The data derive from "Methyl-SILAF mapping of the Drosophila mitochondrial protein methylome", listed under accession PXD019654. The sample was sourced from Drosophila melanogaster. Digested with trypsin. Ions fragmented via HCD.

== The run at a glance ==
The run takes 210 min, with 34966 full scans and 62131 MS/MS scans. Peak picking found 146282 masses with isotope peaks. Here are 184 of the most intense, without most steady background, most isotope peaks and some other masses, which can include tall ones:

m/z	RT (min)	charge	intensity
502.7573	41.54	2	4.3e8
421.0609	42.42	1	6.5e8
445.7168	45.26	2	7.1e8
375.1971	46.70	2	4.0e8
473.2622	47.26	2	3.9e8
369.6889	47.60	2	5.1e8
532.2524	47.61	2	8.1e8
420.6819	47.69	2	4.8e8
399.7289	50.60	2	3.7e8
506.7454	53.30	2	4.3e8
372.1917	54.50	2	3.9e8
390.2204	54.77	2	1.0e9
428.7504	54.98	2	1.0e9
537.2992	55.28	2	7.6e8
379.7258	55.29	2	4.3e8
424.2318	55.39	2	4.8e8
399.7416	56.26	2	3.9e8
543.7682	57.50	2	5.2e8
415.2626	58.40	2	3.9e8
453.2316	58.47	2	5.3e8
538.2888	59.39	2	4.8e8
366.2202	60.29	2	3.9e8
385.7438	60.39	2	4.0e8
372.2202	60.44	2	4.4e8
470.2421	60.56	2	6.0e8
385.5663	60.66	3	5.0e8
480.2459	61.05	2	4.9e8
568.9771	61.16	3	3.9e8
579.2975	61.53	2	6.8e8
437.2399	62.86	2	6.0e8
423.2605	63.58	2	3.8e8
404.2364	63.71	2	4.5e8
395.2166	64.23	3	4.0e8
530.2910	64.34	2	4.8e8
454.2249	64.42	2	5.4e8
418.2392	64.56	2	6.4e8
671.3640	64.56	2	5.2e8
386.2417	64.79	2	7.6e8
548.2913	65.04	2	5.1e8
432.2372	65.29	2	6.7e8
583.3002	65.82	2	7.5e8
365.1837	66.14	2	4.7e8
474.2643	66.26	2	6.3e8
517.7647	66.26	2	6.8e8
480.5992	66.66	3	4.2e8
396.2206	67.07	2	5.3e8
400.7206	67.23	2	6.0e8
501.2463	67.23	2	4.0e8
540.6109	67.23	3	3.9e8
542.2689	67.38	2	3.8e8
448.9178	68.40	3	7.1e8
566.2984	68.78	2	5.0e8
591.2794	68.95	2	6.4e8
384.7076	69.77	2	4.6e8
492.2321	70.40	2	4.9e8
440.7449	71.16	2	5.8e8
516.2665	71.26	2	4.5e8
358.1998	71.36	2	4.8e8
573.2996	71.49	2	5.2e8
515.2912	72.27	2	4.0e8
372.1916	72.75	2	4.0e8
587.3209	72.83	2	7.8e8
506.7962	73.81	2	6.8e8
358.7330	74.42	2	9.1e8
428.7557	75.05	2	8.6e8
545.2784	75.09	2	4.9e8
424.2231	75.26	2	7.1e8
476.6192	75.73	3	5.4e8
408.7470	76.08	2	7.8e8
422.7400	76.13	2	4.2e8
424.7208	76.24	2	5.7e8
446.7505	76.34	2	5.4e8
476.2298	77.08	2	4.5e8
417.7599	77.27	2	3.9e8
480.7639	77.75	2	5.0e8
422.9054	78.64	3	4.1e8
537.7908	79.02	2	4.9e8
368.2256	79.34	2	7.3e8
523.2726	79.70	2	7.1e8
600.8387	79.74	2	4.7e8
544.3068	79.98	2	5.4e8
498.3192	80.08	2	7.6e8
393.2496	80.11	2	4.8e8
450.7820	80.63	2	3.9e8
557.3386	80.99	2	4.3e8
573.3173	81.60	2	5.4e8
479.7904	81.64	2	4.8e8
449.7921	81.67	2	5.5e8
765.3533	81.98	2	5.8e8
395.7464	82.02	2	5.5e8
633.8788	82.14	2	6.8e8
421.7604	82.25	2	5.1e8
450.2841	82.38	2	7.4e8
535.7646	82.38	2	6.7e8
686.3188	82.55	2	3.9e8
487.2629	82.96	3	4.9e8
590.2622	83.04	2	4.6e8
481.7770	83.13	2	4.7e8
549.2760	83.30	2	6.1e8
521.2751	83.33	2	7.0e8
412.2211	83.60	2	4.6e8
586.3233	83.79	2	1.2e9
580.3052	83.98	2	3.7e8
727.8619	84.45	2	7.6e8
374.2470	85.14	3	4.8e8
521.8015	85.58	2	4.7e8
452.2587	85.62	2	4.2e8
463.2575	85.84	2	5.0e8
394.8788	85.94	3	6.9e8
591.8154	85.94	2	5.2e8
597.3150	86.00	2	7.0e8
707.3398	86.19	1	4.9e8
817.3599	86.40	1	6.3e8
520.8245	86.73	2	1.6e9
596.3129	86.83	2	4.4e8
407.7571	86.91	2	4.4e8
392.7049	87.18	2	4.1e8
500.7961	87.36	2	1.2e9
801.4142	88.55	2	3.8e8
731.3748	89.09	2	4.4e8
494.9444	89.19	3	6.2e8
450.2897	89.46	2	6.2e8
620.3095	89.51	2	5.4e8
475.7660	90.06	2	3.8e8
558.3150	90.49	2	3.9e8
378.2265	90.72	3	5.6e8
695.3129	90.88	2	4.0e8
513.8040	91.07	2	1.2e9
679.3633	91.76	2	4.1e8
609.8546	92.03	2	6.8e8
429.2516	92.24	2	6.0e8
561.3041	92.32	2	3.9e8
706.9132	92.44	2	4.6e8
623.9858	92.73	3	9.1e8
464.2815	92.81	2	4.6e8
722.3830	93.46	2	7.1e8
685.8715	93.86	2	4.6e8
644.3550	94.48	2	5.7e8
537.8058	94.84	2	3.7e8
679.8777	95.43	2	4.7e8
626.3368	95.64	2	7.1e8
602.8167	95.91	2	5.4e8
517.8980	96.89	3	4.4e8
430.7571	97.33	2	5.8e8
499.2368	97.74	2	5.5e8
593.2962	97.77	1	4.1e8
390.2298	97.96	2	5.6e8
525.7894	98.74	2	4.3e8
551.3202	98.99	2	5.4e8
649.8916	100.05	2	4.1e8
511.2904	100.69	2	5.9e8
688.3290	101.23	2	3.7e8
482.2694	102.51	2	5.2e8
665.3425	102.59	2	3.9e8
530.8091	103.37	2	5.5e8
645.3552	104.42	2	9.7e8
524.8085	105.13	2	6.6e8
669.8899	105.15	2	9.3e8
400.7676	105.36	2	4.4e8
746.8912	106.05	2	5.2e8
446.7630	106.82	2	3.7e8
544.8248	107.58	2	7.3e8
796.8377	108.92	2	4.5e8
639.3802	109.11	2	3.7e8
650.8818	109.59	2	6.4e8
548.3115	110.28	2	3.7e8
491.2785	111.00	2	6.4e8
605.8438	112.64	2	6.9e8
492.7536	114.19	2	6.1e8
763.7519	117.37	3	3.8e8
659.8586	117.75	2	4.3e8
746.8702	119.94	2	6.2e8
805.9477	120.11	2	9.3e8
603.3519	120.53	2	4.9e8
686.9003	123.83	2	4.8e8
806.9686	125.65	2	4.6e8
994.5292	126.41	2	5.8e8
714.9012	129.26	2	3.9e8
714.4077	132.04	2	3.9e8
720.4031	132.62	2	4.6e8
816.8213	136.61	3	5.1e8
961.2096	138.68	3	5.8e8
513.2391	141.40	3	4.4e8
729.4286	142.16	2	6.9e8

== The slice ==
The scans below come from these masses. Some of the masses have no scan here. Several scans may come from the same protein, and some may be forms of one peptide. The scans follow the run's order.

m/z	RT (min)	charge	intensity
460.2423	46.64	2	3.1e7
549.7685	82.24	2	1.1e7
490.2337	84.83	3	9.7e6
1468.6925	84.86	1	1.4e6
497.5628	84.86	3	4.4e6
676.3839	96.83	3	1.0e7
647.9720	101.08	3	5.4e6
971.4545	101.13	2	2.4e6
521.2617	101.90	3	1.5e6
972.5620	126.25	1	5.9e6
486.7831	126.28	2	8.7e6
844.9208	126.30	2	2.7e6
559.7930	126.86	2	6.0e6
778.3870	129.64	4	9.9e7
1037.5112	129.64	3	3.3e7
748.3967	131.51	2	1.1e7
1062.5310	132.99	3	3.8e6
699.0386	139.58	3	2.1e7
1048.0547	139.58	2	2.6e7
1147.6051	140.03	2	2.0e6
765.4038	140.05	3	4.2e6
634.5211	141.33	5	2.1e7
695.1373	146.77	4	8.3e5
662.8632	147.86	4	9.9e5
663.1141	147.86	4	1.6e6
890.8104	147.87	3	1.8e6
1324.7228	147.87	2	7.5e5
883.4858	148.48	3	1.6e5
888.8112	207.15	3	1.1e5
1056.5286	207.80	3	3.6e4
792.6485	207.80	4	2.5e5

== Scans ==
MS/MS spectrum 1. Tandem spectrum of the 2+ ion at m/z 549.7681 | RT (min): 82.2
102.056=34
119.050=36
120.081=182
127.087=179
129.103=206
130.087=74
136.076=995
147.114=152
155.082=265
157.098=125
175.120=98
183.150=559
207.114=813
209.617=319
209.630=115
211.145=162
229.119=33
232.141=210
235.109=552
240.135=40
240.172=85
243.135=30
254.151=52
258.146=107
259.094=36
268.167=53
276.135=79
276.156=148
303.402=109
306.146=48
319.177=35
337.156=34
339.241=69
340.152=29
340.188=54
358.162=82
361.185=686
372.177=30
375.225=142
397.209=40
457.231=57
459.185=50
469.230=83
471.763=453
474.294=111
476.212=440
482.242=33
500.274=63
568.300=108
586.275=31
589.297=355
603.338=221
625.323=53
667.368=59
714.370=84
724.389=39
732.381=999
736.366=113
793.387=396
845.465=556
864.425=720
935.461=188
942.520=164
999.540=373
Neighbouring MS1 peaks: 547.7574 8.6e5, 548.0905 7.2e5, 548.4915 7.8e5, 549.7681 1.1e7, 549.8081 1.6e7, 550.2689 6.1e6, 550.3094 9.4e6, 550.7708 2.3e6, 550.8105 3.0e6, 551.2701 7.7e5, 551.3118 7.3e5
Peak labels:
| m/z | ion |
|---|---|
| 175.120 | y1 +R |
| 232.141 | y2 +G |
| 361.185 | y3 +E |
| 476.212 | y4 +N(+0.98) |
| 589.297 | y5 +L |
| 736.366 | y6 +F |
| 793.387 | y7 +G |
| 864.425 | y8 +A |
| 935.461 | y9 +A |
| 235.109 | b2 +YA |
| 306.146 | b3 +A |
| 459.185 | y4-NH3 |
| 207.114 | a2 |
| 229.119 | int. LN(+0.98) |
| 276.135 | int. AGF |
| 340.152 | int. LN(+0.98)E-H2O |
| 358.162 | int. LN(+0.98)E |
| 102.056 | E immonium |
| 120.081 | F immonium |
| 136.076 | Y immonium |
First choice: YAAGFLN(+0.98)EGR
ID confidence: 0.99
Protein: Short/branched chain specific acyl-CoA dehydrogenase, mitochondrial (GH07925p, Q9VVU1)

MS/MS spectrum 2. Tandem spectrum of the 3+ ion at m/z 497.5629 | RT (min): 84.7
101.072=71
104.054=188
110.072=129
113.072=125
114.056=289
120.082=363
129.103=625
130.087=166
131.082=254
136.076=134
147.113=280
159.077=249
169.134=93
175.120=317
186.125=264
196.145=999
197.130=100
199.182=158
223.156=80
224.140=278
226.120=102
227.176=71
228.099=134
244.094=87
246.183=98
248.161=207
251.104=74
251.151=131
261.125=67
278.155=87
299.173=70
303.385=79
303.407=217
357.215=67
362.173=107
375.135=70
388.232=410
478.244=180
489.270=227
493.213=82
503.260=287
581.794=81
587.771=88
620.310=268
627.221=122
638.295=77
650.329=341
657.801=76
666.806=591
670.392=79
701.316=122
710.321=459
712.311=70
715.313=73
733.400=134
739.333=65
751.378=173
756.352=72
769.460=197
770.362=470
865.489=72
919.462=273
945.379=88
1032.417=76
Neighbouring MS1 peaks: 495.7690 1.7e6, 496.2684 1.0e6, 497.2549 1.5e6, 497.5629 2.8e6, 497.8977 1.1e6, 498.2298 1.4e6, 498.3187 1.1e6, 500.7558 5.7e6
Peak labels: no ion series assigned
First choice: none found

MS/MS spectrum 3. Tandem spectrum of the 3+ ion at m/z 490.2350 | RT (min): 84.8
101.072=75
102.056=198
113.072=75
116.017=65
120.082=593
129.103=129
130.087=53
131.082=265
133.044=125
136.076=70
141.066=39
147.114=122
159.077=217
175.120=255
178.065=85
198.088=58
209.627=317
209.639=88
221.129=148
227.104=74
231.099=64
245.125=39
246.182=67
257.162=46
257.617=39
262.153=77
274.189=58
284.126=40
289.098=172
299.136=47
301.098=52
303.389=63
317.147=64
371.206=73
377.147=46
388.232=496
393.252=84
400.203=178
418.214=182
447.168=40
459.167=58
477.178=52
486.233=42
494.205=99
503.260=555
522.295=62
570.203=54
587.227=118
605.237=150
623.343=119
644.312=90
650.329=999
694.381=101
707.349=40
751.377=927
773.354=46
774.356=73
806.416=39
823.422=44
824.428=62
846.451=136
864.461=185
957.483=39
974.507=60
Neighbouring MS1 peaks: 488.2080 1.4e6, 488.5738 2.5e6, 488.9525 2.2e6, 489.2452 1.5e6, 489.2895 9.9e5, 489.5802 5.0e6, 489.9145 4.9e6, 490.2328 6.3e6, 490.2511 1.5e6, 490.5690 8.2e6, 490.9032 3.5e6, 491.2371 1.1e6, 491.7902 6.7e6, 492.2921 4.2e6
Peak labels:
| m/z | ion |
|---|---|
| 175.120 | y1 +R |
| 274.189 | y2 +V |
| 388.232 | y3 +N |
| 503.260 | y4 +D |
| 650.329 | y5 +F |
| 751.377 | y6 +T |
| 864.461 | y7 +L |
| 159.077 | b2 +AS |
| 317.147 | b4 +GT |
| 477.178 | b5 +C(+57.02) |
| 605.237 | b6 +Q |
| 257.162 | y2-NH3 |
| 371.206 | y3-NH3 |
| 486.233 | y4-NH3 |
| 846.451 | y7-H2O |
| 974.507 | y8-H2O |
| 141.066 | b2-H2O |
| 198.088 | b3-H2O |
| 299.136 | b4-H2O |
| 459.167 | b5-H2O |
| 587.227 | b6-H2O |
| 131.082 | a2 |
| 289.098 | int. C(+57.02)Q |
| 377.147 | int. FDN |
| 447.168 | int. GTC(+57.02)Q |
| 101.072 | Q immonium |
| 120.082 | F immonium |
| 133.044 | C(cam) immonium |
First choice: ASGTC(+57.02)QLTFDNVR
ID confidence: 0.99
Protein: Short/branched chain specific acyl-CoA dehydrogenase, mitochondrial (GH07925p, Q9VVU1)
Another precursor seems to contribute: KGMTPEEATEFVK (3+), giving y1 147.114, y2 246.182, y3 393.252, b4 418.214, y4 522.295, y5 623.343, b6 644.312, y6 694.381, b7 773.354, y7 823.422

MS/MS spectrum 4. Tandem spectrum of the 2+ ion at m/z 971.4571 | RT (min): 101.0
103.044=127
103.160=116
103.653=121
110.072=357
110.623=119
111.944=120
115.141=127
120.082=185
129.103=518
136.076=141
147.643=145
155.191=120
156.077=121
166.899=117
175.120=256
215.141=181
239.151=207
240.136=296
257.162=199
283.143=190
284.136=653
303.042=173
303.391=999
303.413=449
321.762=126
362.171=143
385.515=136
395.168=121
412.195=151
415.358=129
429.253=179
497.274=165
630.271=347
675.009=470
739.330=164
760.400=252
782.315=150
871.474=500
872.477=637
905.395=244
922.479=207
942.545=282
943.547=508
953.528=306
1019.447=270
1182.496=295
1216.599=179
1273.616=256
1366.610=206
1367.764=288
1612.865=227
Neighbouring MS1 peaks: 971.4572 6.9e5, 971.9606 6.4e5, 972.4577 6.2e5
Peak labels:
| m/z | ion |
|---|---|
| 284.136 | y2 +HQ |
| 412.195 | y3 +Q |
| 630.271 | y5 +SM |
| 905.395 | y7 +FQ |
| 1019.447 | y8 +N |
| 1182.496 | y9 +Y |
| 1366.610 | y11 +AI |
| 257.162 | b2 +KQ |
| 760.400 | b7 |
| 395.168 | y3-NH3 |
| 239.151 | b2-H2O |
| 240.136 | b2-NH3 |
| 110.072 | H immonium |
| 120.082 | F immonium |
| 136.076 | Y immonium |
First choice: KQFGDAIYNFQSMQHQ
ID confidence: 0.99
Protein: Short/branched chain specific acyl-CoA dehydrogenase, mitochondrial (GH07925p, Q9VVU1)

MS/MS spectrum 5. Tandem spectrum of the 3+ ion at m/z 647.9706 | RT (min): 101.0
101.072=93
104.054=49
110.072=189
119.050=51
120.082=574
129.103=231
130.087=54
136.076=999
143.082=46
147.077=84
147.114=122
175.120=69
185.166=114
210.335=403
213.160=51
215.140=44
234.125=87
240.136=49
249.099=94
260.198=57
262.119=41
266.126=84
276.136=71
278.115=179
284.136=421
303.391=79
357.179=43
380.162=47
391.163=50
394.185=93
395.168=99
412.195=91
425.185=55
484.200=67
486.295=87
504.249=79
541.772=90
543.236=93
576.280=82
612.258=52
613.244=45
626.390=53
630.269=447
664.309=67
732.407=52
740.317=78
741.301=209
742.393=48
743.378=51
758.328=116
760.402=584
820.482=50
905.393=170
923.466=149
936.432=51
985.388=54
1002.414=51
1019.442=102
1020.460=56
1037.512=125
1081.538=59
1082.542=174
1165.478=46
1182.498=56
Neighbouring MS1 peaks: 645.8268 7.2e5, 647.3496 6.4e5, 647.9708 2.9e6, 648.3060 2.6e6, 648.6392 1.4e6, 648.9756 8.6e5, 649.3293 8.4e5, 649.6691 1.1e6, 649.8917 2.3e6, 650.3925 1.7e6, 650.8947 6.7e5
Same neutral mass as scan 4, at another charge and at about the same time. Recurring here: scan 4's b7, y2, y3, y5, y7, y8 and y9.
Peak labels:
| m/z | ion |
|---|---|
| 147.077 | y1 +Q |
| 284.136 | y2 +H |
| 412.195 | y3 +Q |
| 543.236 | y4 +M |
| 630.269 | y5 +S |
| 758.328 | y6 +Q |
| 905.393 | y7 +F |
| 1019.442 | y8 +N |
| 1182.498 | y9 +Y |
| 576.280 | b5 |
| 760.402 | b7 +AI |
| 923.466 | b8 +Y |
| 1037.512 | b9 +N |
| 266.126 | y2-H2O |
| 394.185 | y3-H2O |
| 395.168 | y3-NH3 |
| 612.258 | y5-H2O |
| 613.244 | y5-NH3 |
| 740.317 | y6-H2O |
| 741.301 | y6-NH3 |
| 1002.414 | y8-NH3 |
| 1165.478 | y9-NH3 |
| 240.136 | b2-NH3 |
| 742.393 | b7-H2O |
| 743.378 | b7-NH3 |
| 732.407 | a7 |
| 234.125 | int. NF-CO |
| 262.119 | int. NF |
| 276.136 | int. QF |
| 278.115 | int. YN |
| 357.179 | int. GDAI |
| 391.163 | int. FGDA |
| 425.185 | int. YNF |
| 484.200 | int. SMQH |
| 101.072 | Q immonium |
| 104.054 | M immonium |
| 110.072 | H immonium |
| 120.082 | F immonium |
| 136.076 | Y immonium |
First choice: KQFGDAIYNFQSMQHQ
ID confidence: 0.99
Protein: Short/branched chain specific acyl-CoA dehydrogenase, mitochondrial (GH07925p, Q9VVU1)

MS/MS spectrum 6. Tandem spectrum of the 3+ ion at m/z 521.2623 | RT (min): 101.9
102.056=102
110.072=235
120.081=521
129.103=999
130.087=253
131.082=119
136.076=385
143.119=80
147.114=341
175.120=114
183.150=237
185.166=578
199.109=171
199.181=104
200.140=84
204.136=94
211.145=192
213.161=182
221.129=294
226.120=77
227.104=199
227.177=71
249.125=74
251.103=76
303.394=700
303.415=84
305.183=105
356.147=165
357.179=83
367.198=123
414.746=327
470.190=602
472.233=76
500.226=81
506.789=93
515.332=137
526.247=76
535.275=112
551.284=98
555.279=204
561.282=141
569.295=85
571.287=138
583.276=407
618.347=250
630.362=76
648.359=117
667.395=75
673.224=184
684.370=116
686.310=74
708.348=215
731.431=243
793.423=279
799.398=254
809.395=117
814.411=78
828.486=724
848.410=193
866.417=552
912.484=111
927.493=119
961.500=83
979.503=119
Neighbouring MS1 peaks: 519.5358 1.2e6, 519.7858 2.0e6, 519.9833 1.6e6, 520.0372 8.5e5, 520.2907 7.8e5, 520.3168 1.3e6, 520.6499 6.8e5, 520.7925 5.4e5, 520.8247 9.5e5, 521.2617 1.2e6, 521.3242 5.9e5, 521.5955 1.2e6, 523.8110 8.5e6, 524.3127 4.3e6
Peak labels:
| m/z | ion |
|---|---|
| 147.114 | y1 +K |
| 367.198 | y3 +GY |
| 561.282 | y5 +GH |
| 708.348 | y6 +F |
| 809.395 | y7 +T |
| 866.417 | y8 +G |
| 979.503 | y9 +L |
| 227.104 | b2 +PE |
| 356.147 | b3 +E |
| 470.190 | b4 +N |
| 583.276 | b5 +I |
| 129.103 | y1-H2O |
| 130.087 | y1-NH3 |
| 848.410 | y8-H2O |
| 961.500 | y9-H2O |
| 199.109 | a2 |
| 555.279 | a5 |
| 357.179 | int. ENI |
| 102.056 | E immonium |
| 110.072 | H immonium |
| 120.081 | F immonium |
| 136.076 | Y immonium |
First choice: PEENILGTFGHGYK
ID confidence: 0.99
Protein: Short/branched chain specific acyl-CoA dehydrogenase, mitochondrial (GH07925p, Q9VVU1)

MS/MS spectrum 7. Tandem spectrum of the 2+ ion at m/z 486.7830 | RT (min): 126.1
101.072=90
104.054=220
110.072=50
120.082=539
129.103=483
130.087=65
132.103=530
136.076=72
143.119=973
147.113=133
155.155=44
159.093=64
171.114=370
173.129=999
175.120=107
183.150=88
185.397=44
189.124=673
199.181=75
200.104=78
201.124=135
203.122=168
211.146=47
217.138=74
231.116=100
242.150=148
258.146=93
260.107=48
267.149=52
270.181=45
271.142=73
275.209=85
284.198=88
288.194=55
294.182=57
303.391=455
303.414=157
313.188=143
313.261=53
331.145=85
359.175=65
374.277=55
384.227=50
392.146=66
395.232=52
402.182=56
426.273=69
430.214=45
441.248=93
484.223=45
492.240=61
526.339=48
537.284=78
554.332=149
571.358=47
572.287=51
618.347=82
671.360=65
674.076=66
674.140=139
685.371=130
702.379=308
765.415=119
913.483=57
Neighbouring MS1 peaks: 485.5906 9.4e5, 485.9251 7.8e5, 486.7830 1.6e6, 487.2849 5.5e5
Peak labels:
| m/z | ion |
|---|---|
| 132.103 | y1 +L |
| 189.124 | y2 +G |
| 288.194 | y3 +V |
| 171.114 | b2 +IG |
| 284.198 | b3 +I |
| 426.273 | b5 +AA |
| 554.332 | b6 +Q |
| 685.371 | b7 +M |
| 270.181 | y3-H2O |
| 143.119 | a2 |
| 526.339 | a6 |
| 242.150 | int. GIA |
| 271.142 | int. AAQ |
| 313.188 | int. GIAA |
| 331.145 | int. AQM |
| 359.175 | int. QMV |
| 384.227 | int. IAAQ |
| 402.182 | int. AAQM |
| 430.214 | int. AQMV |
| 101.072 | Q immonium |
| 104.054 | M immonium |
First choice: IGIAAQMVGL
ID confidence: 0.99
Protein: Short/branched chain specific acyl-CoA dehydrogenase, mitochondrial (GH07925p, Q9VVU1)

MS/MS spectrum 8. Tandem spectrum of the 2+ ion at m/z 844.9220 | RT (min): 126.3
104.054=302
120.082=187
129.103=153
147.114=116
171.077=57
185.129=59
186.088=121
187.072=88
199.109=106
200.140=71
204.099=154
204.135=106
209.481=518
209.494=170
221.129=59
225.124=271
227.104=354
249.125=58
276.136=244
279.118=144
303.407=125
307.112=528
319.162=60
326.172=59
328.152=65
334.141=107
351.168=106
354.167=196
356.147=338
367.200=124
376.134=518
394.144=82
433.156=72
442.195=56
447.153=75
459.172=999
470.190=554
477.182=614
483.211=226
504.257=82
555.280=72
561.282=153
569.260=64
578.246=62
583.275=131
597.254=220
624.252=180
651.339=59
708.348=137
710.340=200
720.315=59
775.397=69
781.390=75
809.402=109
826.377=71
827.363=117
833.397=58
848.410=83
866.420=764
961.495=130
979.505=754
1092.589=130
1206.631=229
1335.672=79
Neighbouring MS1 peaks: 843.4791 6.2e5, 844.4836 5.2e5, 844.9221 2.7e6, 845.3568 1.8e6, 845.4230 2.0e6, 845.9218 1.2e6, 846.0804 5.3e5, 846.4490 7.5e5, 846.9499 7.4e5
Relative to scan 6, this peptide measures about 127.06 Da heavier. The peaks in common include that scan's y1, y3, y5, y6, y7, y8 and y9. Moved by the same mass: scan 6's b2 to 354.167 (b3 here), b3 to 483.211 (b4 here), b4 to 597.254 (b5 here), b5 to 710.340 (b6 here).
Peak labels:
| m/z | ion |
|---|---|
| 147.114 | y1 +K |
| 367.200 | y3 +GY |
| 504.257 | y4 +H |
| 561.282 | y5 +G |
| 708.348 | y6 +F |
| 809.402 | y7 +T |
| 866.420 | y8 +G |
| 979.505 | y9 +L |
| 1092.589 | y10 +I |
| 1206.631 | y11 +N |
| 1335.672 | y12 +E |
| 781.390 | y14^2 +PE |
| 225.124 | b2 +(+27.99)-VP |
| 354.167 | b3 +E |
| 483.211 | b4 +E |
| 597.254 | b5 +N |
| 710.340 | b6 +I |
| 129.103 | y1-H2O |
| 848.410 | y8-H2O |
| 961.495 | y9-H2O |
| 326.172 | a3 |
| 569.260 | a5 |
| 356.147 | int. PEE |
| 470.190 | int. PEEN |
| 583.275 | int. PEENI |
| 120.082 | F immonium |
First choice: (+27.99)-VPEENILGTFGHGYK
ID confidence: 0.90
Protein: Short/branched chain specific acyl-CoA dehydrogenase, mitochondrial (GH07925p, Q9VVU1)

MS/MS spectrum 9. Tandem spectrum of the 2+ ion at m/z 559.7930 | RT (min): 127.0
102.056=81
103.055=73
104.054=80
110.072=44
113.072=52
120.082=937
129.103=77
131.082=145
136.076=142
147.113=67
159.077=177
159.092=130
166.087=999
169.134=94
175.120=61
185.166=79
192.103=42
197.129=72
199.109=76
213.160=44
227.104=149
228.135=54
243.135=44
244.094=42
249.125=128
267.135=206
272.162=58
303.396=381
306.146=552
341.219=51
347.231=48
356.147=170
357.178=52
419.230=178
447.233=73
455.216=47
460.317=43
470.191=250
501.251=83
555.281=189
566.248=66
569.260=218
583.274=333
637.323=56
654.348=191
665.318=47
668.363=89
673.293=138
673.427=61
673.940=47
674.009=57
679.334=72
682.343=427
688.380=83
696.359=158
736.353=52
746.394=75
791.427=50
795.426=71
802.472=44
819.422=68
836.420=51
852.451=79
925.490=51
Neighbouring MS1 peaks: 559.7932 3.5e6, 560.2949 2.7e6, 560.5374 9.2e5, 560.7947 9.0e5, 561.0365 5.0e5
Peak labels:
| m/z | ion |
|---|---|
| 166.087 | y1 +F |
| 267.135 | y2 +T |
| 197.129 | b2 +VP |
| 455.216 | b4 +EE |
| 569.260 | b5 +N |
| 682.343 | b6 +I |
| 795.426 | b7 +L |
| 852.451 | b8 +G |
| 249.125 | y2-H2O |
| 306.146 | y3-H2O |
| 419.230 | y4-H2O |
| 665.318 | b6-NH3 |
| 169.134 | a2 |
| 654.348 | a6 |
| 131.082 | int. GT-CO |
| 159.077 | int. GT |
| 199.109 | int. PE-CO |
| 227.104 | int. PE |
| 228.135 | int. NI |
| 244.094 | int. EN |
| 272.162 | int. LGT |
| 341.219 | int. NIL |
| 356.147 | int. PEE |
| 357.178 | int. ENI |
| 470.191 | int. PEEN |
| 583.274 | int. PEENI |
| 696.359 | int. PEENIL |
| 102.056 | E immonium |
| 120.082 | F immonium |
First choice: VPEENILGTF
ID confidence: 0.99
Protein: Short/branched chain specific acyl-CoA dehydrogenase, mitochondrial (GH07925p, Q9VVU1)

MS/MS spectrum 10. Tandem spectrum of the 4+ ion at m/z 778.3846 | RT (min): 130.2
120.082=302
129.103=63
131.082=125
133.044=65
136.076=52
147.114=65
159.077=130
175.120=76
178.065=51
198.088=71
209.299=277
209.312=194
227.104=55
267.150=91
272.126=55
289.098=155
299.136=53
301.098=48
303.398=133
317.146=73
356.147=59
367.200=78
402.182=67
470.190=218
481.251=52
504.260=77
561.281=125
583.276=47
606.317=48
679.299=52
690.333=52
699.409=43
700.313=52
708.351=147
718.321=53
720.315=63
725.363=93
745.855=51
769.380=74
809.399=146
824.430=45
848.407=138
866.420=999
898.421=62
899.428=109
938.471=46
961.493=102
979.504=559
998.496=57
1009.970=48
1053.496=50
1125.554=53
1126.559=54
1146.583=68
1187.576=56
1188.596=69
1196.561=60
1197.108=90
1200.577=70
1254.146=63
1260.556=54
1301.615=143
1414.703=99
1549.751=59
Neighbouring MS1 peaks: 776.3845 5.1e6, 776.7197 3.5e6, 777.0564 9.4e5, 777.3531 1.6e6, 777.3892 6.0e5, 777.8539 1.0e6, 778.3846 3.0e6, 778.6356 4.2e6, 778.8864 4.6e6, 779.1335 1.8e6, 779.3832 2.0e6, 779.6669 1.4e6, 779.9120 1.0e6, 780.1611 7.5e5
Relative to scan 6, the neutral mass is about 1548.74 Da heavier. Recurring here: scan 6's y1, y3, y5, y6, y7, y8 and y9.
Peak labels:
| m/z | ion |
|---|---|
| 147.114 | y1 +K |
| 367.200 | y3 +GY |
| 504.260 | y4 +H |
| 561.281 | y5 +G |
| 708.351 | y6 +F |
| 809.399 | y7 +T |
| 866.420 | y8 +G |
| 979.504 | y9 +L |
| 606.317 | y16^3 |
| 1146.583 | y20^2 |
| 1197.108 | y21^2 +T |
| 159.077 | b2 +AS |
| 317.146 | b4 +GT |
| 718.321 | b7 +C(+57.02)QL |
| 1549.751 | b14 |
| 1009.970 | b18^2 |
| 129.103 | y1-H2O |
| 848.407 | y8-H2O |
| 961.493 | y9-H2O |
| 481.251 | y9-H2O^2 |
| 1188.596 | y21-NH3^2 |
| 198.088 | b3-H2O |
| 299.136 | b4-H2O |
| 700.313 | b7-H2O |
| 131.082 | a2 |
| 227.104 | int. PE |
| 289.098 | int. C(+57.02)Q |
| 356.147 | int. PEE |
| 402.182 | int. C(+57.02)QL |
| 470.190 | int. PEEN |
| 583.276 | int. PEENI |
| 120.082 | F immonium |
| 133.044 | C(cam) immonium |
| 136.076 | Y immonium |
First choice: ASGTC(+57.02)QLTFDNVRVPEENILGTFGHGYK
ID confidence: 0.99
Protein: Short/branched chain specific acyl-CoA dehydrogenase, mitochondrial (GH07925p, Q9VVU1)

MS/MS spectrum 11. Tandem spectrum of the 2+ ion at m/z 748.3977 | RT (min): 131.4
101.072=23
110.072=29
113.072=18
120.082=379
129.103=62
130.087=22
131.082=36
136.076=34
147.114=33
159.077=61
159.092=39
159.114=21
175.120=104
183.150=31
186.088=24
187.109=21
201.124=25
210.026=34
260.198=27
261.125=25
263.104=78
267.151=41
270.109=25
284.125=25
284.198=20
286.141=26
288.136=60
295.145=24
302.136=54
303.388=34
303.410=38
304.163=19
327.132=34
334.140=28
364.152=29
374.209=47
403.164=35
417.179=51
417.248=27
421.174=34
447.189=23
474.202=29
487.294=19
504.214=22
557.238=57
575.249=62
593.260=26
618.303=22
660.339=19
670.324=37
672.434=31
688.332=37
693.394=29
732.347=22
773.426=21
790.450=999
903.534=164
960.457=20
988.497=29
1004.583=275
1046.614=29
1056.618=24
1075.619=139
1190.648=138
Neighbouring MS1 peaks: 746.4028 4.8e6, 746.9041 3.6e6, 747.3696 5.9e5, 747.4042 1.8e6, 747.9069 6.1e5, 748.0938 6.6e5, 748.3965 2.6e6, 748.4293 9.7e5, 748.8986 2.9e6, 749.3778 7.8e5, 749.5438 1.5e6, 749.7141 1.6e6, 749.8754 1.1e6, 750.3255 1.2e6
Peak labels:
| m/z | ion |
|---|---|
| 175.120 | y1 +R |
| 304.163 | y2 +E |
| 417.248 | y3 +L |
| 693.394 | y5 +YL |
| 790.450 | y6 +P |
| 903.534 | y7 +I |
| 1004.583 | y8 +T |
| 1075.619 | y9 +A |
| 1190.648 | y10 +D |
| 159.077 | b2 +GT |
| 421.174 | b4 +FD |
| 593.260 | b6 +AT |
| 773.426 | y6-NH3 |
| 288.136 | b3-H2O |
| 403.164 | b4-H2O |
| 474.202 | b5-H2O |
| 575.249 | b6-H2O |
| 688.332 | b7-H2O |
| 131.082 | a2 |
| 261.125 | int. PY |
| 263.104 | int. FD |
| 334.140 | int. FDA |
| 364.152 | int. TFD |
| 374.209 | int. IPY |
| 487.294 | int. IPYL |
| 120.082 | F immonium |
| 136.076 | Y immonium |
First choice: GTFDATIPYLLER
ID confidence: 0.99
Protein: Short/branched chain specific acyl-CoA dehydrogenase, mitochondrial (GH07925p, Q9VVU1)

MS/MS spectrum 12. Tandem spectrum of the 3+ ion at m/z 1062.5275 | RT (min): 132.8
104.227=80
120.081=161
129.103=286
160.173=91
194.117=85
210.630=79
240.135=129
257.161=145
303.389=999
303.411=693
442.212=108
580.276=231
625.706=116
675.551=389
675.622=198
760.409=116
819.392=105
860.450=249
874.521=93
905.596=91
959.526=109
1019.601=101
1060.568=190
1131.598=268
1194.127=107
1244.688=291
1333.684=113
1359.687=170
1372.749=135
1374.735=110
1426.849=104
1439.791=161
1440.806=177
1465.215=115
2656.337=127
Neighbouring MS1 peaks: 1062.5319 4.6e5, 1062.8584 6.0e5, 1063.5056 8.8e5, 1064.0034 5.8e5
Peak labels:
| m/z | ion |
|---|---|
| 860.450 | y8 |
| 959.526 | y9 +V |
| 1060.568 | y10 +T |
| 1131.598 | y11 +A |
| 1244.688 | y12 +I |
| 1372.749 | y13 +Q |
| 257.161 | b2 +KQ |
| 240.135 | b2-NH3 |
| 120.081 | F immonium |
First choice: KQFGDAIYNFQSM(+15.99)QHQIATVATEIEAAR selected as M+2
ID confidence: 0.70
Runners-up: KQFGDAIYN(+0.98)FQSM(+15.99)QHQIATVATEIEAAR selected as M+1, probability 0.10
The extra dalton could be deamidation or an isotope peak.
Protein: Short/branched chain specific acyl-CoA dehydrogenase, mitochondrial (GH07925p, Q9VVU1), if the peptide is right

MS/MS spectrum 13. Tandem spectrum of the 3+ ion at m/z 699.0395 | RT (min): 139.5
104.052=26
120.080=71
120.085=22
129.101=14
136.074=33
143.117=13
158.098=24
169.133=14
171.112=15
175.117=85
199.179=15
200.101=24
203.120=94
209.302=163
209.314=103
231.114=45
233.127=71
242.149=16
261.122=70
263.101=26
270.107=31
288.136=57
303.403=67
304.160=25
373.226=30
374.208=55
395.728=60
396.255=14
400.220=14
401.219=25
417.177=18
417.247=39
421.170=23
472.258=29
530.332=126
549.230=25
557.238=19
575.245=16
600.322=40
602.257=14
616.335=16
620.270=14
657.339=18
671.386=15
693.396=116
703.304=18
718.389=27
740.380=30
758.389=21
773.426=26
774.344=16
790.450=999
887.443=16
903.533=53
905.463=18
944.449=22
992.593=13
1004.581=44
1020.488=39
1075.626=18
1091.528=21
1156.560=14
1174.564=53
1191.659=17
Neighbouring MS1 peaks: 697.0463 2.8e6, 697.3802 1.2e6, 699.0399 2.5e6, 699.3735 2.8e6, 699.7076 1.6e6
Relative to scan 11, the neutral mass is about 599.32 Da heavier. Recurring here: scan 11's y1, y2, y3, y5, y6, y7, y8 and y9. Shifted by that mass: scan 11's b2 to 758.389 (b8 here), b4 to 1020.488 (b10 here).
Peak labels:
| m/z | ion |
|---|---|
| 175.117 | y1 +R |
| 304.160 | y2 +E |
| 417.247 | y3 +L |
| 530.332 | y4 +L |
| 693.396 | y5 +Y |
| 790.450 | y6 +P |
| 395.728 | y6^2 |
| 903.533 | y7 +I |
| 1004.581 | y8 +T |
| 1075.626 | y9 +A |
| 231.114 | b2 +MV |
| 288.136 | b3 +G |
| 401.219 | b4 +L |
| 472.258 | b5 +A |
| 600.322 | b6 +Q |
| 657.339 | b7 +G |
| 758.389 | b8 +T |
| 905.463 | b9 +F |
| 1020.488 | b10 +D |
| 1091.528 | b11 +A |
| 400.220 | y3-NH3 |
| 773.426 | y6-NH3 |
| 740.380 | b8-H2O |
| 887.443 | b9-H2O |
| 1174.564 | b12-H2O |
| 203.120 | a2 |
| 373.226 | a4 |
| 143.117 | int. GL-CO |
| 171.112 | int. GL |
| 242.149 | int. GLA |
| 263.101 | int. FD |
| 374.208 | int. IPY |
| 421.170 | int. GTFD |
| 616.335 | int. PYLLE |
| 104.052 | M immonium |
| 120.080 | F immonium |
| 136.074 | Y immonium |
First choice: MVGLAQGTFDATIPYLLER
ID confidence: 0.99
Protein: Short/branched chain specific acyl-CoA dehydrogenase, mitochondrial (GH07925p, Q9VVU1)

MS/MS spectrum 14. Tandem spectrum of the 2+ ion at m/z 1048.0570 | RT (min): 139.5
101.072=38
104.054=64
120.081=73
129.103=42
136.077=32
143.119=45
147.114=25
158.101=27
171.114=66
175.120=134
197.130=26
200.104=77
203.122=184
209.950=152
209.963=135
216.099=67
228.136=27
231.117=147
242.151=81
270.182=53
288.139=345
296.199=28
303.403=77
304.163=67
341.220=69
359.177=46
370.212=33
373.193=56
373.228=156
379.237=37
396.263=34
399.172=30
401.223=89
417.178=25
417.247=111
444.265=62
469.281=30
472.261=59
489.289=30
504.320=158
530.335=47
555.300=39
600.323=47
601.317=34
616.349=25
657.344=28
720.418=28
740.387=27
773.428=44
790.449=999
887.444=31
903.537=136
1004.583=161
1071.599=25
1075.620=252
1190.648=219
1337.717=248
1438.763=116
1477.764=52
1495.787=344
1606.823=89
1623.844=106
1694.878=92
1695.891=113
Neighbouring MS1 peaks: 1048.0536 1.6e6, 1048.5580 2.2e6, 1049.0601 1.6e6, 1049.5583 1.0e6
Same neutral mass as scan 13, in a different charge state and at about the same time. Recurring here: scan 13's y1, y2, y3, y4, y6, y7, y8 and y9.
Peak labels:
| m/z | ion |
|---|---|
| 175.120 | y1 +R |
| 304.163 | y2 +E |
| 417.247 | y3 +L |
| 530.335 | y4 +L |
| 790.449 | y6 +PY |
| 903.537 | y7 +I |
| 1004.583 | y8 +T |
| 1075.620 | y9 +A |
| 1190.648 | y10 +D |
| 1337.717 | y11 +F |
| 1438.763 | y12 +T |
| 1495.787 | y13 +G |
| 1623.844 | y14 +Q |
| 1694.878 | y15 +A |
| 231.117 | b2 +MV |
| 288.139 | b3 +G |
| 401.223 | b4 +L |
| 472.261 | b5 +A |
| 600.323 | b6 +Q |
| 657.344 | b7 +G |
| 773.428 | y6-NH3 |
| 1477.764 | y13-H2O |
| 1606.823 | y14-NH3 |
| 887.444 | b9-H2O |
| 203.122 | a2 |
| 373.228 | a4 |
| 444.265 | a5 |
| 143.119 | int. GL-CO |
| 171.114 | int. GL |
| 200.104 | int. AQ |
| 242.151 | int. GLA |
| 270.182 | int. VGL |
| 341.220 | int. VGLA |
| 370.212 | int. GLAQ |
| 101.072 | Q immonium |
| 104.054 | M immonium |
| 120.081 | F immonium |
| 136.077 | Y immonium |
| 1695.891 | y15+i |
First choice: MVGLAQGTFDATIPYLLER
ID confidence: 0.99
Protein: Short/branched chain specific acyl-CoA dehydrogenase, mitochondrial (GH07925p, Q9VVU1)

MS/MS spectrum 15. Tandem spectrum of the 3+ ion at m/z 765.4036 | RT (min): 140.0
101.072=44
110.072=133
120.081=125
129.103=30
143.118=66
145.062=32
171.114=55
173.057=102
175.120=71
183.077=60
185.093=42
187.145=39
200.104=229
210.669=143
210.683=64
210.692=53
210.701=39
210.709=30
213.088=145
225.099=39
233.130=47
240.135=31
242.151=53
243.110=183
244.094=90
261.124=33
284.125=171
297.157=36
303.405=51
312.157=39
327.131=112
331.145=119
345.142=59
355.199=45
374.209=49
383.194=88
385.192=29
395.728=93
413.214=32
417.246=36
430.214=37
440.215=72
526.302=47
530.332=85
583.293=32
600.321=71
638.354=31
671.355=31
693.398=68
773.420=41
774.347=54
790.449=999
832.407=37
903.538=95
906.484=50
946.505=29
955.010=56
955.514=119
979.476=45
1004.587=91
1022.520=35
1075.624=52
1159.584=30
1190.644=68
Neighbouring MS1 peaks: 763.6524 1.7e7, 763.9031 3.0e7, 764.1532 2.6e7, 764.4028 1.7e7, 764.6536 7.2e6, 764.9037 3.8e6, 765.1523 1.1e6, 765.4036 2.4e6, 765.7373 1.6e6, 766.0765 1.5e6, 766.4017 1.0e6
Relative to scan 14, the neutral mass is about 199.09 Da heavier. Recurring here: scan 14's y1, y3, y4, y6, y7, y8, y9 and y10. Shifted by that mass: that scan's b2 to 430.214 (b4 here), b4 to 600.321 (b6 here), b5 to 671.355 (b7 here).
Peak labels:
| m/z | ion |
|---|---|
| 175.120 | y1 +R |
| 417.246 | y3 +LE |
| 530.332 | y4 +L |
| 693.398 | y5 +Y |
| 790.449 | y6 +P |
| 395.728 | y6^2 |
| 903.538 | y7 +I |
| 1004.587 | y8 +T |
| 1075.624 | y9 +A |
| 1190.644 | y10 +D |
| 200.104 | b2 +AQ |
| 331.145 | b3 +M |
| 430.214 | b4 +V |
| 600.321 | b6 +GL |
| 671.355 | b7 +A |
| 773.420 | y6-NH3 |
| 183.077 | b2-NH3 |
| 583.293 | b6-NH3 |
| 143.118 | int. GL-CO |
| 171.114 | int. GL |
| 233.130 | int. PY-CO |
| 242.151 | int. GLA |
| 261.124 | int. PY |
| 374.209 | int. IPY |
| 101.072 | Q immonium |
| 120.081 | F immonium |
First choice: AQMVGLAQGTFDATIPYLLER
ID confidence: 0.99
Protein: Short/branched chain specific acyl-CoA dehydrogenase, mitochondrial (GH07925p, Q9VVU1)

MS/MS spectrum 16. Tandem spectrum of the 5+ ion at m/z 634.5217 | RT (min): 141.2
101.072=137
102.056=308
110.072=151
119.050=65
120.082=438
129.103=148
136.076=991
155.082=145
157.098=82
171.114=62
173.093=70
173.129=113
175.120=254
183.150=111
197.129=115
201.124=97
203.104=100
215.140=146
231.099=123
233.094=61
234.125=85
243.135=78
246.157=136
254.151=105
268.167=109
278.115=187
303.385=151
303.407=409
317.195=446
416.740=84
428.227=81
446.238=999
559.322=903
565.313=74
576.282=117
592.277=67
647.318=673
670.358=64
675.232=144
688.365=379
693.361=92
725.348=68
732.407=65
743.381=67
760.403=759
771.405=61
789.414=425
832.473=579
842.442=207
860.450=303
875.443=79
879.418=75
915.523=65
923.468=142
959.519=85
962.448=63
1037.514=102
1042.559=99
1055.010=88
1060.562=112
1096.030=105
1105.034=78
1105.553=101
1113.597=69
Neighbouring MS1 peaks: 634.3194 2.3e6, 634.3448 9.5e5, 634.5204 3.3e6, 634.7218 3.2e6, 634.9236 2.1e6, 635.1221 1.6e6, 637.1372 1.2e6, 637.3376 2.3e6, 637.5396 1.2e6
Peak labels:
| m/z | ion |
|---|---|
| 175.120 | y1 +R |
| 246.157 | y2 +A |
| 317.195 | y3 +A |
| 446.238 | y4 +E |
| 559.322 | y5 +I |
| 688.365 | y6 +E |
| 789.414 | y7 +T |
| 860.450 | y8 +A |
| 959.519 | y9 +V |
| 1060.562 | y10 +T |
| 576.282 | b5 |
| 647.318 | b6 +A |
| 760.403 | b7 +I |
| 923.468 | b8 +Y |
| 1037.514 | b9 +N |
| 962.448 | b16^2 |
| 1105.034 | b19^2 +IAT |
| 428.227 | y4-H2O |
| 670.358 | y6-H2O |
| 771.405 | y7-H2O |
| 842.442 | y8-H2O |
| 1042.559 | y10-H2O |
| 1113.597 | y11-H2O |
| 743.381 | b7-NH3 |
| 1096.030 | b19-H2O^2 |
| 732.407 | a7 |
| 155.082 | int. AT-H2O |
| 171.114 | int. VA |
| 173.093 | int. AT |
| 173.129 | int. TV-CO |
| 201.124 | int. TV |
| 203.104 | int. TE-CO |
| 215.140 | int. EI-CO |
| 231.099 | int. TE |
| 243.135 | int. EI |
| 278.115 | int. YN |
| 101.072 | Q immonium |
| 102.056 | E immonium |
| 110.072 | H immonium |
| 120.082 | F immonium |
| 136.076 | Y immonium |
First choice: KQFGDAIYNFQSMQHQIATVATEIEAAR selected as M+1
ID confidence: 0.99
Protein: Short/branched chain specific acyl-CoA dehydrogenase, mitochondrial (GH07925p, Q9VVU1)

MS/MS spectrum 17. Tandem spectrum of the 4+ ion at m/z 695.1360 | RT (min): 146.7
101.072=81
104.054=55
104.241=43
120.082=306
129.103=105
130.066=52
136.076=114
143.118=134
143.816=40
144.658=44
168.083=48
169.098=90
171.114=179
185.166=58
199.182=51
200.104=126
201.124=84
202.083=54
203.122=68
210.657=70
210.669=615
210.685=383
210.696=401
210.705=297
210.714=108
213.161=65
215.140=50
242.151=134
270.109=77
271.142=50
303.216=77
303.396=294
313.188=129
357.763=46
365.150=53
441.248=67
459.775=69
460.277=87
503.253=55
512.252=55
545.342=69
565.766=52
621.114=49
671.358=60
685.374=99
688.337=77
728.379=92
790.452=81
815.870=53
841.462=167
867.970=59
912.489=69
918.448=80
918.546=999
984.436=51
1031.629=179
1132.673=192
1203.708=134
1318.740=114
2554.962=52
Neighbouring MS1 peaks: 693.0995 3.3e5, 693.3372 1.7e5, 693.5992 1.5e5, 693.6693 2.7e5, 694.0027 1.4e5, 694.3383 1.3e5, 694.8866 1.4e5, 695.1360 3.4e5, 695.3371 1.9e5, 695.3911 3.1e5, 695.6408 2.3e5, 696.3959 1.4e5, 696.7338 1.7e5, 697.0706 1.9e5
Peak labels:
| m/z | ion |
|---|---|
| 303.216 | y2 +RK |
| 545.342 | y4 +LE |
| 918.546 | y7 +PYL |
| 459.775 | y7^2 |
| 1031.629 | y8 +I |
| 1132.673 | y9 +T |
| 1203.708 | y10 +A |
| 1318.740 | y11 +D |
| 171.114 | b2 +IG |
| 685.374 | b7 |
| 841.462 | b9 +VG |
| 129.103 | y1-H2O |
| 867.970 | y15-NH3^2 |
| 143.118 | a2 |
| 242.151 | int. GIA |
| 271.142 | int. AAQ |
| 313.188 | int. LAQ |
| 101.072 | Q immonium |
| 104.054 | M immonium |
| 120.082 | F immonium |
| 136.076 | Y immonium |
| 460.277 | y7^2+i |
First choice: IGIAAQMVGLAQGTFDATIPYLLERK selected as M+1
ID confidence: 0.85
Protein: Short/branched chain specific acyl-CoA dehydrogenase, mitochondrial (GH07925p, Q9VVU1)

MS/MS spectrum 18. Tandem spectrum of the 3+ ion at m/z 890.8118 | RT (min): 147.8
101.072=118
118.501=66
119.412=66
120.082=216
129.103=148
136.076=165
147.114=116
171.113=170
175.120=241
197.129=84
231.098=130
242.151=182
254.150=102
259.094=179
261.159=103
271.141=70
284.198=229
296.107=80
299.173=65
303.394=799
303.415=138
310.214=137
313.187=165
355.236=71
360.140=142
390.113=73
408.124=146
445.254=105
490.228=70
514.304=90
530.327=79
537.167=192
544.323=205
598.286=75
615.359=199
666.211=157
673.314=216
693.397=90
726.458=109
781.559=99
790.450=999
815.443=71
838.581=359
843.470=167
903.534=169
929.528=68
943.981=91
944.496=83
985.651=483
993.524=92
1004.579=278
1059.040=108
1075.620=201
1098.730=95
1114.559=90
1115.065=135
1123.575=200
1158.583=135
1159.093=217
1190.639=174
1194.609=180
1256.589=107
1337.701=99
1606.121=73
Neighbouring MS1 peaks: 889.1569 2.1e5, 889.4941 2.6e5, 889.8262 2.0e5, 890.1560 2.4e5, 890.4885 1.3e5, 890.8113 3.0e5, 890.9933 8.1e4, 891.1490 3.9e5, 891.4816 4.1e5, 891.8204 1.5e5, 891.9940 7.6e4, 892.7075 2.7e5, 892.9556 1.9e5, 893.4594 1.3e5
Peak labels: no ion series assigned
First choice: no peptide assigned

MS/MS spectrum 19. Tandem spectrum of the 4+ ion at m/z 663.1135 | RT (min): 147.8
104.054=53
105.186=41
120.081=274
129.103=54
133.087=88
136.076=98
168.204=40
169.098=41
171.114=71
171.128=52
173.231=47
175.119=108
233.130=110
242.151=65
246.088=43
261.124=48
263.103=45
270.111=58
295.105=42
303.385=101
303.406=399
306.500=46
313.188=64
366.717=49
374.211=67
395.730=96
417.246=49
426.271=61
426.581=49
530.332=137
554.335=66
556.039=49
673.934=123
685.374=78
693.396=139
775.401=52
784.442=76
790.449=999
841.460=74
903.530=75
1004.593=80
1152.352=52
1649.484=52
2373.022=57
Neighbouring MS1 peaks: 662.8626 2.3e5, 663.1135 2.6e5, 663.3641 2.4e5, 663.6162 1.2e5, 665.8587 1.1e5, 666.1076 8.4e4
Peak labels:
| m/z | ion |
|---|---|
| 175.119 | y1 +R |
| 417.246 | y3 +LE |
| 530.332 | y4 +L |
| 693.396 | y5 +Y |
| 790.449 | y6 +P |
| 395.730 | y6^2 |
| 903.530 | y7 +I |
| 1004.593 | y8 +T |
| 171.114 | b2 +IG |
| 426.271 | b5 +IAA |
| 554.335 | b6 +Q |
| 685.374 | b7 +M |
| 784.442 | b8 +V |
| 841.460 | b9 +G |
| 233.130 | int. PY-CO |
| 242.151 | int. GIA |
| 261.124 | int. PY |
| 263.103 | int. FD |
| 313.188 | int. LAQ |
| 374.211 | int. IPY |
| 104.054 | M immonium |
| 120.081 | F immonium |
| 136.076 | Y immonium |
First choice: IGIAAQMVGLAQGTFDATIPYLLER selected as M+1
ID confidence: 0.98
Protein: Short/branched chain specific acyl-CoA dehydrogenase, mitochondrial (GH07925p, Q9VVU1)

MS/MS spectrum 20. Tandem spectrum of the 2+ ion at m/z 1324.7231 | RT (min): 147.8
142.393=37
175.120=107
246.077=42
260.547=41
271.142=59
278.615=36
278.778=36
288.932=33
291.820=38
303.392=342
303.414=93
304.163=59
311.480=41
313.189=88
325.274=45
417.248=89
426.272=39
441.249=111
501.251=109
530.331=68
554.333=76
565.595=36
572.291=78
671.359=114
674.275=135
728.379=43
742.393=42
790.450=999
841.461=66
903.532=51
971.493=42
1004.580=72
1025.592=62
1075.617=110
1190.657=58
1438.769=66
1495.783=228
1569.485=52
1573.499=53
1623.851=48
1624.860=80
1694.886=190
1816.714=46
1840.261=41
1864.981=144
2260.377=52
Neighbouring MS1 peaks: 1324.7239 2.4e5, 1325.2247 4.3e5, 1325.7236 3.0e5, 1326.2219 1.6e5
Against scan 15, this peptide measures about 354.24 Da heavier. The peaks in common include that scan's y1, y3, y4, y6, y7, y8, y9 and y10. Moved by the same mass: scan 15's b2 to 554.333 (b6 here), b7 to 1025.592 (b11 here).
Peak labels:
| m/z | ion |
|---|---|
| 175.120 | y1 +R |
| 304.163 | y2 +E |
| 417.248 | y3 +L |
| 530.331 | y4 +L |
| 790.450 | y6 +PY |
| 903.532 | y7 +I |
| 1004.580 | y8 +T |
| 1075.617 | y9 +A |
| 1190.657 | y10 +D |
| 1438.769 | y12 +TF |
| 1495.783 | y13 +G |
| 1623.851 | y14 +Q |
| 1694.886 | y15 +A |
| 1864.981 | y17 +GL |
| 426.272 | b5 |
| 554.333 | b6 +Q |
| 841.461 | b9 +MVG |
| 1025.592 | b11 +LA |
| 271.142 | int. AAQ |
| 313.189 | int. LAQ |
| 1624.860 | y14+i |
First choice: IGIAAQMVGLAQGTFDATIPYLLER
ID confidence: 0.90
Protein: Short/branched chain specific acyl-CoA dehydrogenase, mitochondrial (GH07925p, Q9VVU1)

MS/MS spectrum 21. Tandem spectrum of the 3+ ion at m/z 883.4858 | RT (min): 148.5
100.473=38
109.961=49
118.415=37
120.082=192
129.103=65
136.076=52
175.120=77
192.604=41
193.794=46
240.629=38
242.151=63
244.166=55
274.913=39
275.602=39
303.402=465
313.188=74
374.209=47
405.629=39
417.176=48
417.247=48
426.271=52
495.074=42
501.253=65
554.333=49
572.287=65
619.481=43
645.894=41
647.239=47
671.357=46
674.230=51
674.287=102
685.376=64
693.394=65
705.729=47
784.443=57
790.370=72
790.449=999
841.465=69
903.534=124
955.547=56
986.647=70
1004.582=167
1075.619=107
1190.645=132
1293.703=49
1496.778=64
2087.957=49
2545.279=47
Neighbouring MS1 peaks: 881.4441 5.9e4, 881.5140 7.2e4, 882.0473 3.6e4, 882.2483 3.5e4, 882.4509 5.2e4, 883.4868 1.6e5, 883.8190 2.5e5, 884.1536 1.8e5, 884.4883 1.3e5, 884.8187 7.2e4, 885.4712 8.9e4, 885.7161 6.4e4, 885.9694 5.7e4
The same neutral mass as scan 20, at another charge. Shared peaks include scan 20's b9, y1, y3, y6, y7, y8, y9 and y10.
Peak labels:
| m/z | ion |
|---|---|
| 175.120 | y1 +R |
| 417.247 | y3 +LE |
| 693.394 | y5 +YL |
| 790.449 | y6 +P |
| 903.534 | y7 +I |
| 1004.582 | y8 +T |
| 1075.619 | y9 +A |
| 1190.645 | y10 +D |
| 426.271 | b5 |
| 554.333 | b6 +Q |
| 685.376 | b7 +M |
| 784.443 | b8 +V |
| 841.465 | b9 +G |
| 1293.703 | b14-H2O |
| 242.151 | int. GIA |
| 313.188 | int. LAQ |
| 374.209 | int. IPY |
| 120.082 | F immonium |
| 136.076 | Y immonium |
First choice: IGIAAQMVGLAQGTFDATIPYLLER
ID confidence: 0.90
Protein: Short/branched chain specific acyl-CoA dehydrogenase, mitochondrial (GH07925p, Q9VVU1)

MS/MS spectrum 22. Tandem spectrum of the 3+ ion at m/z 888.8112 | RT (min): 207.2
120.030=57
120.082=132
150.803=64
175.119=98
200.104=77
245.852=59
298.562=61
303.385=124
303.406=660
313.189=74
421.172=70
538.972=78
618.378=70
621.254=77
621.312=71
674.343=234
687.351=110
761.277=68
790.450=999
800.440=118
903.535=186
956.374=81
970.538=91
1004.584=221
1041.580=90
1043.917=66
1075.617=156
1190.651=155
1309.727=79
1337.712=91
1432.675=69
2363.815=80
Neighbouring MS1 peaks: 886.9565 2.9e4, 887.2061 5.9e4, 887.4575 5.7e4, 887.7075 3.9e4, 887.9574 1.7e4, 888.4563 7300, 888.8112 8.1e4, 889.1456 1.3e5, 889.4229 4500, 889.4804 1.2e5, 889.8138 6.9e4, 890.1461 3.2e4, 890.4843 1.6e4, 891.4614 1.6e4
Against scan 21, the neutral mass is about 15.98 Da heavier. Shared peaks include that scan's y1, y6, y7, y8, y9 and y10.
Peak labels:
| m/z | ion |
|---|---|
| 175.119 | y1 +R |
| 790.450 | y6 |
| 903.535 | y7 +I |
| 1004.584 | y8 +T |
| 1075.617 | y9 +A |
| 1190.651 | y10 +D |
| 1337.712 | y11 +F |
| 800.440 | b8 |
| 970.538 | b10 +GL |
| 1041.580 | b11 +A |
| 200.104 | int. AQ |
| 313.189 | int. LAQ |
| 421.172 | int. GTFD |
| 120.082 | F immonium |
First choice: IGIAAQM(+15.99)VGLAQGTFDATIPYLLER
ID confidence: 0.90
Protein: Short/branched chain specific acyl-CoA dehydrogenase, mitochondrial (GH07925p, Q9VVU1)

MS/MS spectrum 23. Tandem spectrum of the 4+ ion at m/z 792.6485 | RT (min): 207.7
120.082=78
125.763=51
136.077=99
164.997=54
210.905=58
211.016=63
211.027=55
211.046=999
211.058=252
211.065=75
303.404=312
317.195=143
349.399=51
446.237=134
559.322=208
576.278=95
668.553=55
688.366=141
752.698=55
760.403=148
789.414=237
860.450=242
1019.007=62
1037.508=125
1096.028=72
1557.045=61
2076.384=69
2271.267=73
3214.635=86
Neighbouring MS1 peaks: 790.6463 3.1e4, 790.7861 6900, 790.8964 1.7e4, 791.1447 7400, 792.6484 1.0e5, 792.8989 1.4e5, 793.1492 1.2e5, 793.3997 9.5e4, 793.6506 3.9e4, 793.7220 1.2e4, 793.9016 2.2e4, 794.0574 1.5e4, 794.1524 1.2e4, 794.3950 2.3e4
Relative to scan 5, this peptide measures about 1225.67 Da heavier. Recurring here: that scan's b5, b7 and b9.
Peak labels:
| m/z | ion |
|---|---|
| 317.195 | y3 +AAR |
| 446.237 | y4 +E |
| 559.322 | y5 +I |
| 688.366 | y6 +E |
| 789.414 | y7 +T |
| 860.450 | y8 +A |
| 576.278 | b5 |
| 760.403 | b7 +AI |
| 1037.508 | b9 +YN |
| 1096.028 | b19-H2O^2 |
| 120.082 | F immonium |
| 136.077 | Y immonium |
First choice: KQFGDAIYNFQSMQHQIATVATEIEAAR
ID confidence: 0.90
Protein: Short/branched chain specific acyl-CoA dehydrogenase, mitochondrial (GH07925p, Q9VVU1)

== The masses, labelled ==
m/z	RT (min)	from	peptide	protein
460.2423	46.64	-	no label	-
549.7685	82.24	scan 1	YAAGFLN(+0.98)EGR	Short/branched chain specific acyl-CoA dehydrogenase, mitochondrial (Q9VVU1)
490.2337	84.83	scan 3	ASGTC(+57.02)QLTFDNVR	Short/branched chain specific acyl-CoA dehydrogenase, mitochondrial (Q9VVU1)
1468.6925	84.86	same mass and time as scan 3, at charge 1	ASGTC(+57.02)QLTFDNVR	Short/branched chain specific acyl-CoA dehydrogenase, mitochondrial (Q9VVU1)
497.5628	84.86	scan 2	no label	-
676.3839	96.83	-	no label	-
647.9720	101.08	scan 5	KQFGDAIYNFQSMQHQ	Short/branched chain specific acyl-CoA dehydrogenase, mitochondrial (Q9VVU1)
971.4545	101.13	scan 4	KQFGDAIYNFQSMQHQ	Short/branched chain specific acyl-CoA dehydrogenase, mitochondrial (Q9VVU1)
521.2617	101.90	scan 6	PEENILGTFGHGYK	Short/branched chain specific acyl-CoA dehydrogenase, mitochondrial (Q9VVU1)
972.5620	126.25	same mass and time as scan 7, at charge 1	IGIAAQMVGL	Short/branched chain specific acyl-CoA dehydrogenase, mitochondrial (Q9VVU1)
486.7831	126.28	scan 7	IGIAAQMVGL	Short/branched chain specific acyl-CoA dehydrogenase, mitochondrial (Q9VVU1)
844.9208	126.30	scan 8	(+27.99)-VPEENILGTFGHGYK	Short/branched chain specific acyl-CoA dehydrogenase, mitochondrial (Q9VVU1)
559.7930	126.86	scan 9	VPEENILGTF	Short/branched chain specific acyl-CoA dehydrogenase, mitochondrial (Q9VVU1)
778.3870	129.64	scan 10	ASGTC(+57.02)QLTFDNVRVPEENILGTFGHGYK	Short/branched chain specific acyl-CoA dehydrogenase, mitochondrial (Q9VVU1)
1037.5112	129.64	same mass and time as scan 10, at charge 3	ASGTC(+57.02)QLTFDNVRVPEENILGTFGHGYK	Short/branched chain specific acyl-CoA dehydrogenase, mitochondrial (Q9VVU1)
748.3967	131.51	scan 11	GTFDATIPYLLER	Short/branched chain specific acyl-CoA dehydrogenase, mitochondrial (Q9VVU1)
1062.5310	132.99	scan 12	KQFGDAIYNFQSM(+15.99)QHQIATVATEIEAAR selected as M+2 (uncertain)	Short/branched chain specific acyl-CoA dehydrogenase, mitochondrial (Q9VVU1), if the peptide is right
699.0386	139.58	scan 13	MVGLAQGTFDATIPYLLER	Short/branched chain specific acyl-CoA dehydrogenase, mitochondrial (Q9VVU1)
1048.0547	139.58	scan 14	MVGLAQGTFDATIPYLLER	Short/branched chain specific acyl-CoA dehydrogenase, mitochondrial (Q9VVU1)
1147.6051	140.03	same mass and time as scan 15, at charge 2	AQMVGLAQGTFDATIPYLLER	Short/branched chain specific acyl-CoA dehydrogenase, mitochondrial (Q9VVU1)
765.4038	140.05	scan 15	AQMVGLAQGTFDATIPYLLER	Short/branched chain specific acyl-CoA dehydrogenase, mitochondrial (Q9VVU1)
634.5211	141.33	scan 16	KQFGDAIYNFQSMQHQIATVATEIEAAR selected as M+1	Short/branched chain specific acyl-CoA dehydrogenase, mitochondrial (Q9VVU1)
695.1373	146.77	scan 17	IGIAAQMVGLAQGTFDATIPYLLERK selected as M+1	Short/branched chain specific acyl-CoA dehydrogenase, mitochondrial (Q9VVU1)
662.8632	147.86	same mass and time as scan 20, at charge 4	IGIAAQMVGLAQGTFDATIPYLLER	Short/branched chain specific acyl-CoA dehydrogenase, mitochondrial (Q9VVU1)
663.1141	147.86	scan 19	IGIAAQMVGLAQGTFDATIPYLLER selected as M+1	Short/branched chain specific acyl-CoA dehydrogenase, mitochondrial (Q9VVU1)
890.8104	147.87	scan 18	no label	-
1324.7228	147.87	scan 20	IGIAAQMVGLAQGTFDATIPYLLER	Short/branched chain specific acyl-CoA dehydrogenase, mitochondrial (Q9VVU1)
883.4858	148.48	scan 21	IGIAAQMVGLAQGTFDATIPYLLER	Short/branched chain specific acyl-CoA dehydrogenase, mitochondrial (Q9VVU1)
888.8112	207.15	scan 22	IGIAAQM(+15.99)VGLAQGTFDATIPYLLER	Short/branched chain specific acyl-CoA dehydrogenase, mitochondrial (Q9VVU1)
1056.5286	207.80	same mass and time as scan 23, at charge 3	KQFGDAIYNFQSMQHQIATVATEIEAAR	Short/branched chain specific acyl-CoA dehydrogenase, mitochondrial (Q9VVU1)
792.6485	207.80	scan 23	KQFGDAIYNFQSMQHQIATVATEIEAAR	Short/branched chain specific acyl-CoA dehydrogenase, mitochondrial (Q9VVU1)

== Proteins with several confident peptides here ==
- Scans 1, 3, 4, 5, 6, 7, 8, 9, 10, 11, 13, 14, 15, 16, 17, 19, 20, 21, 22 and 23: 14 peptides of Short/branched chain specific acyl-CoA dehydrogenase, mitochondrial (GH07925p, Q9VVU1). These scans cover residues 237-327 of its 414 residues. Scan 12 may belong here too.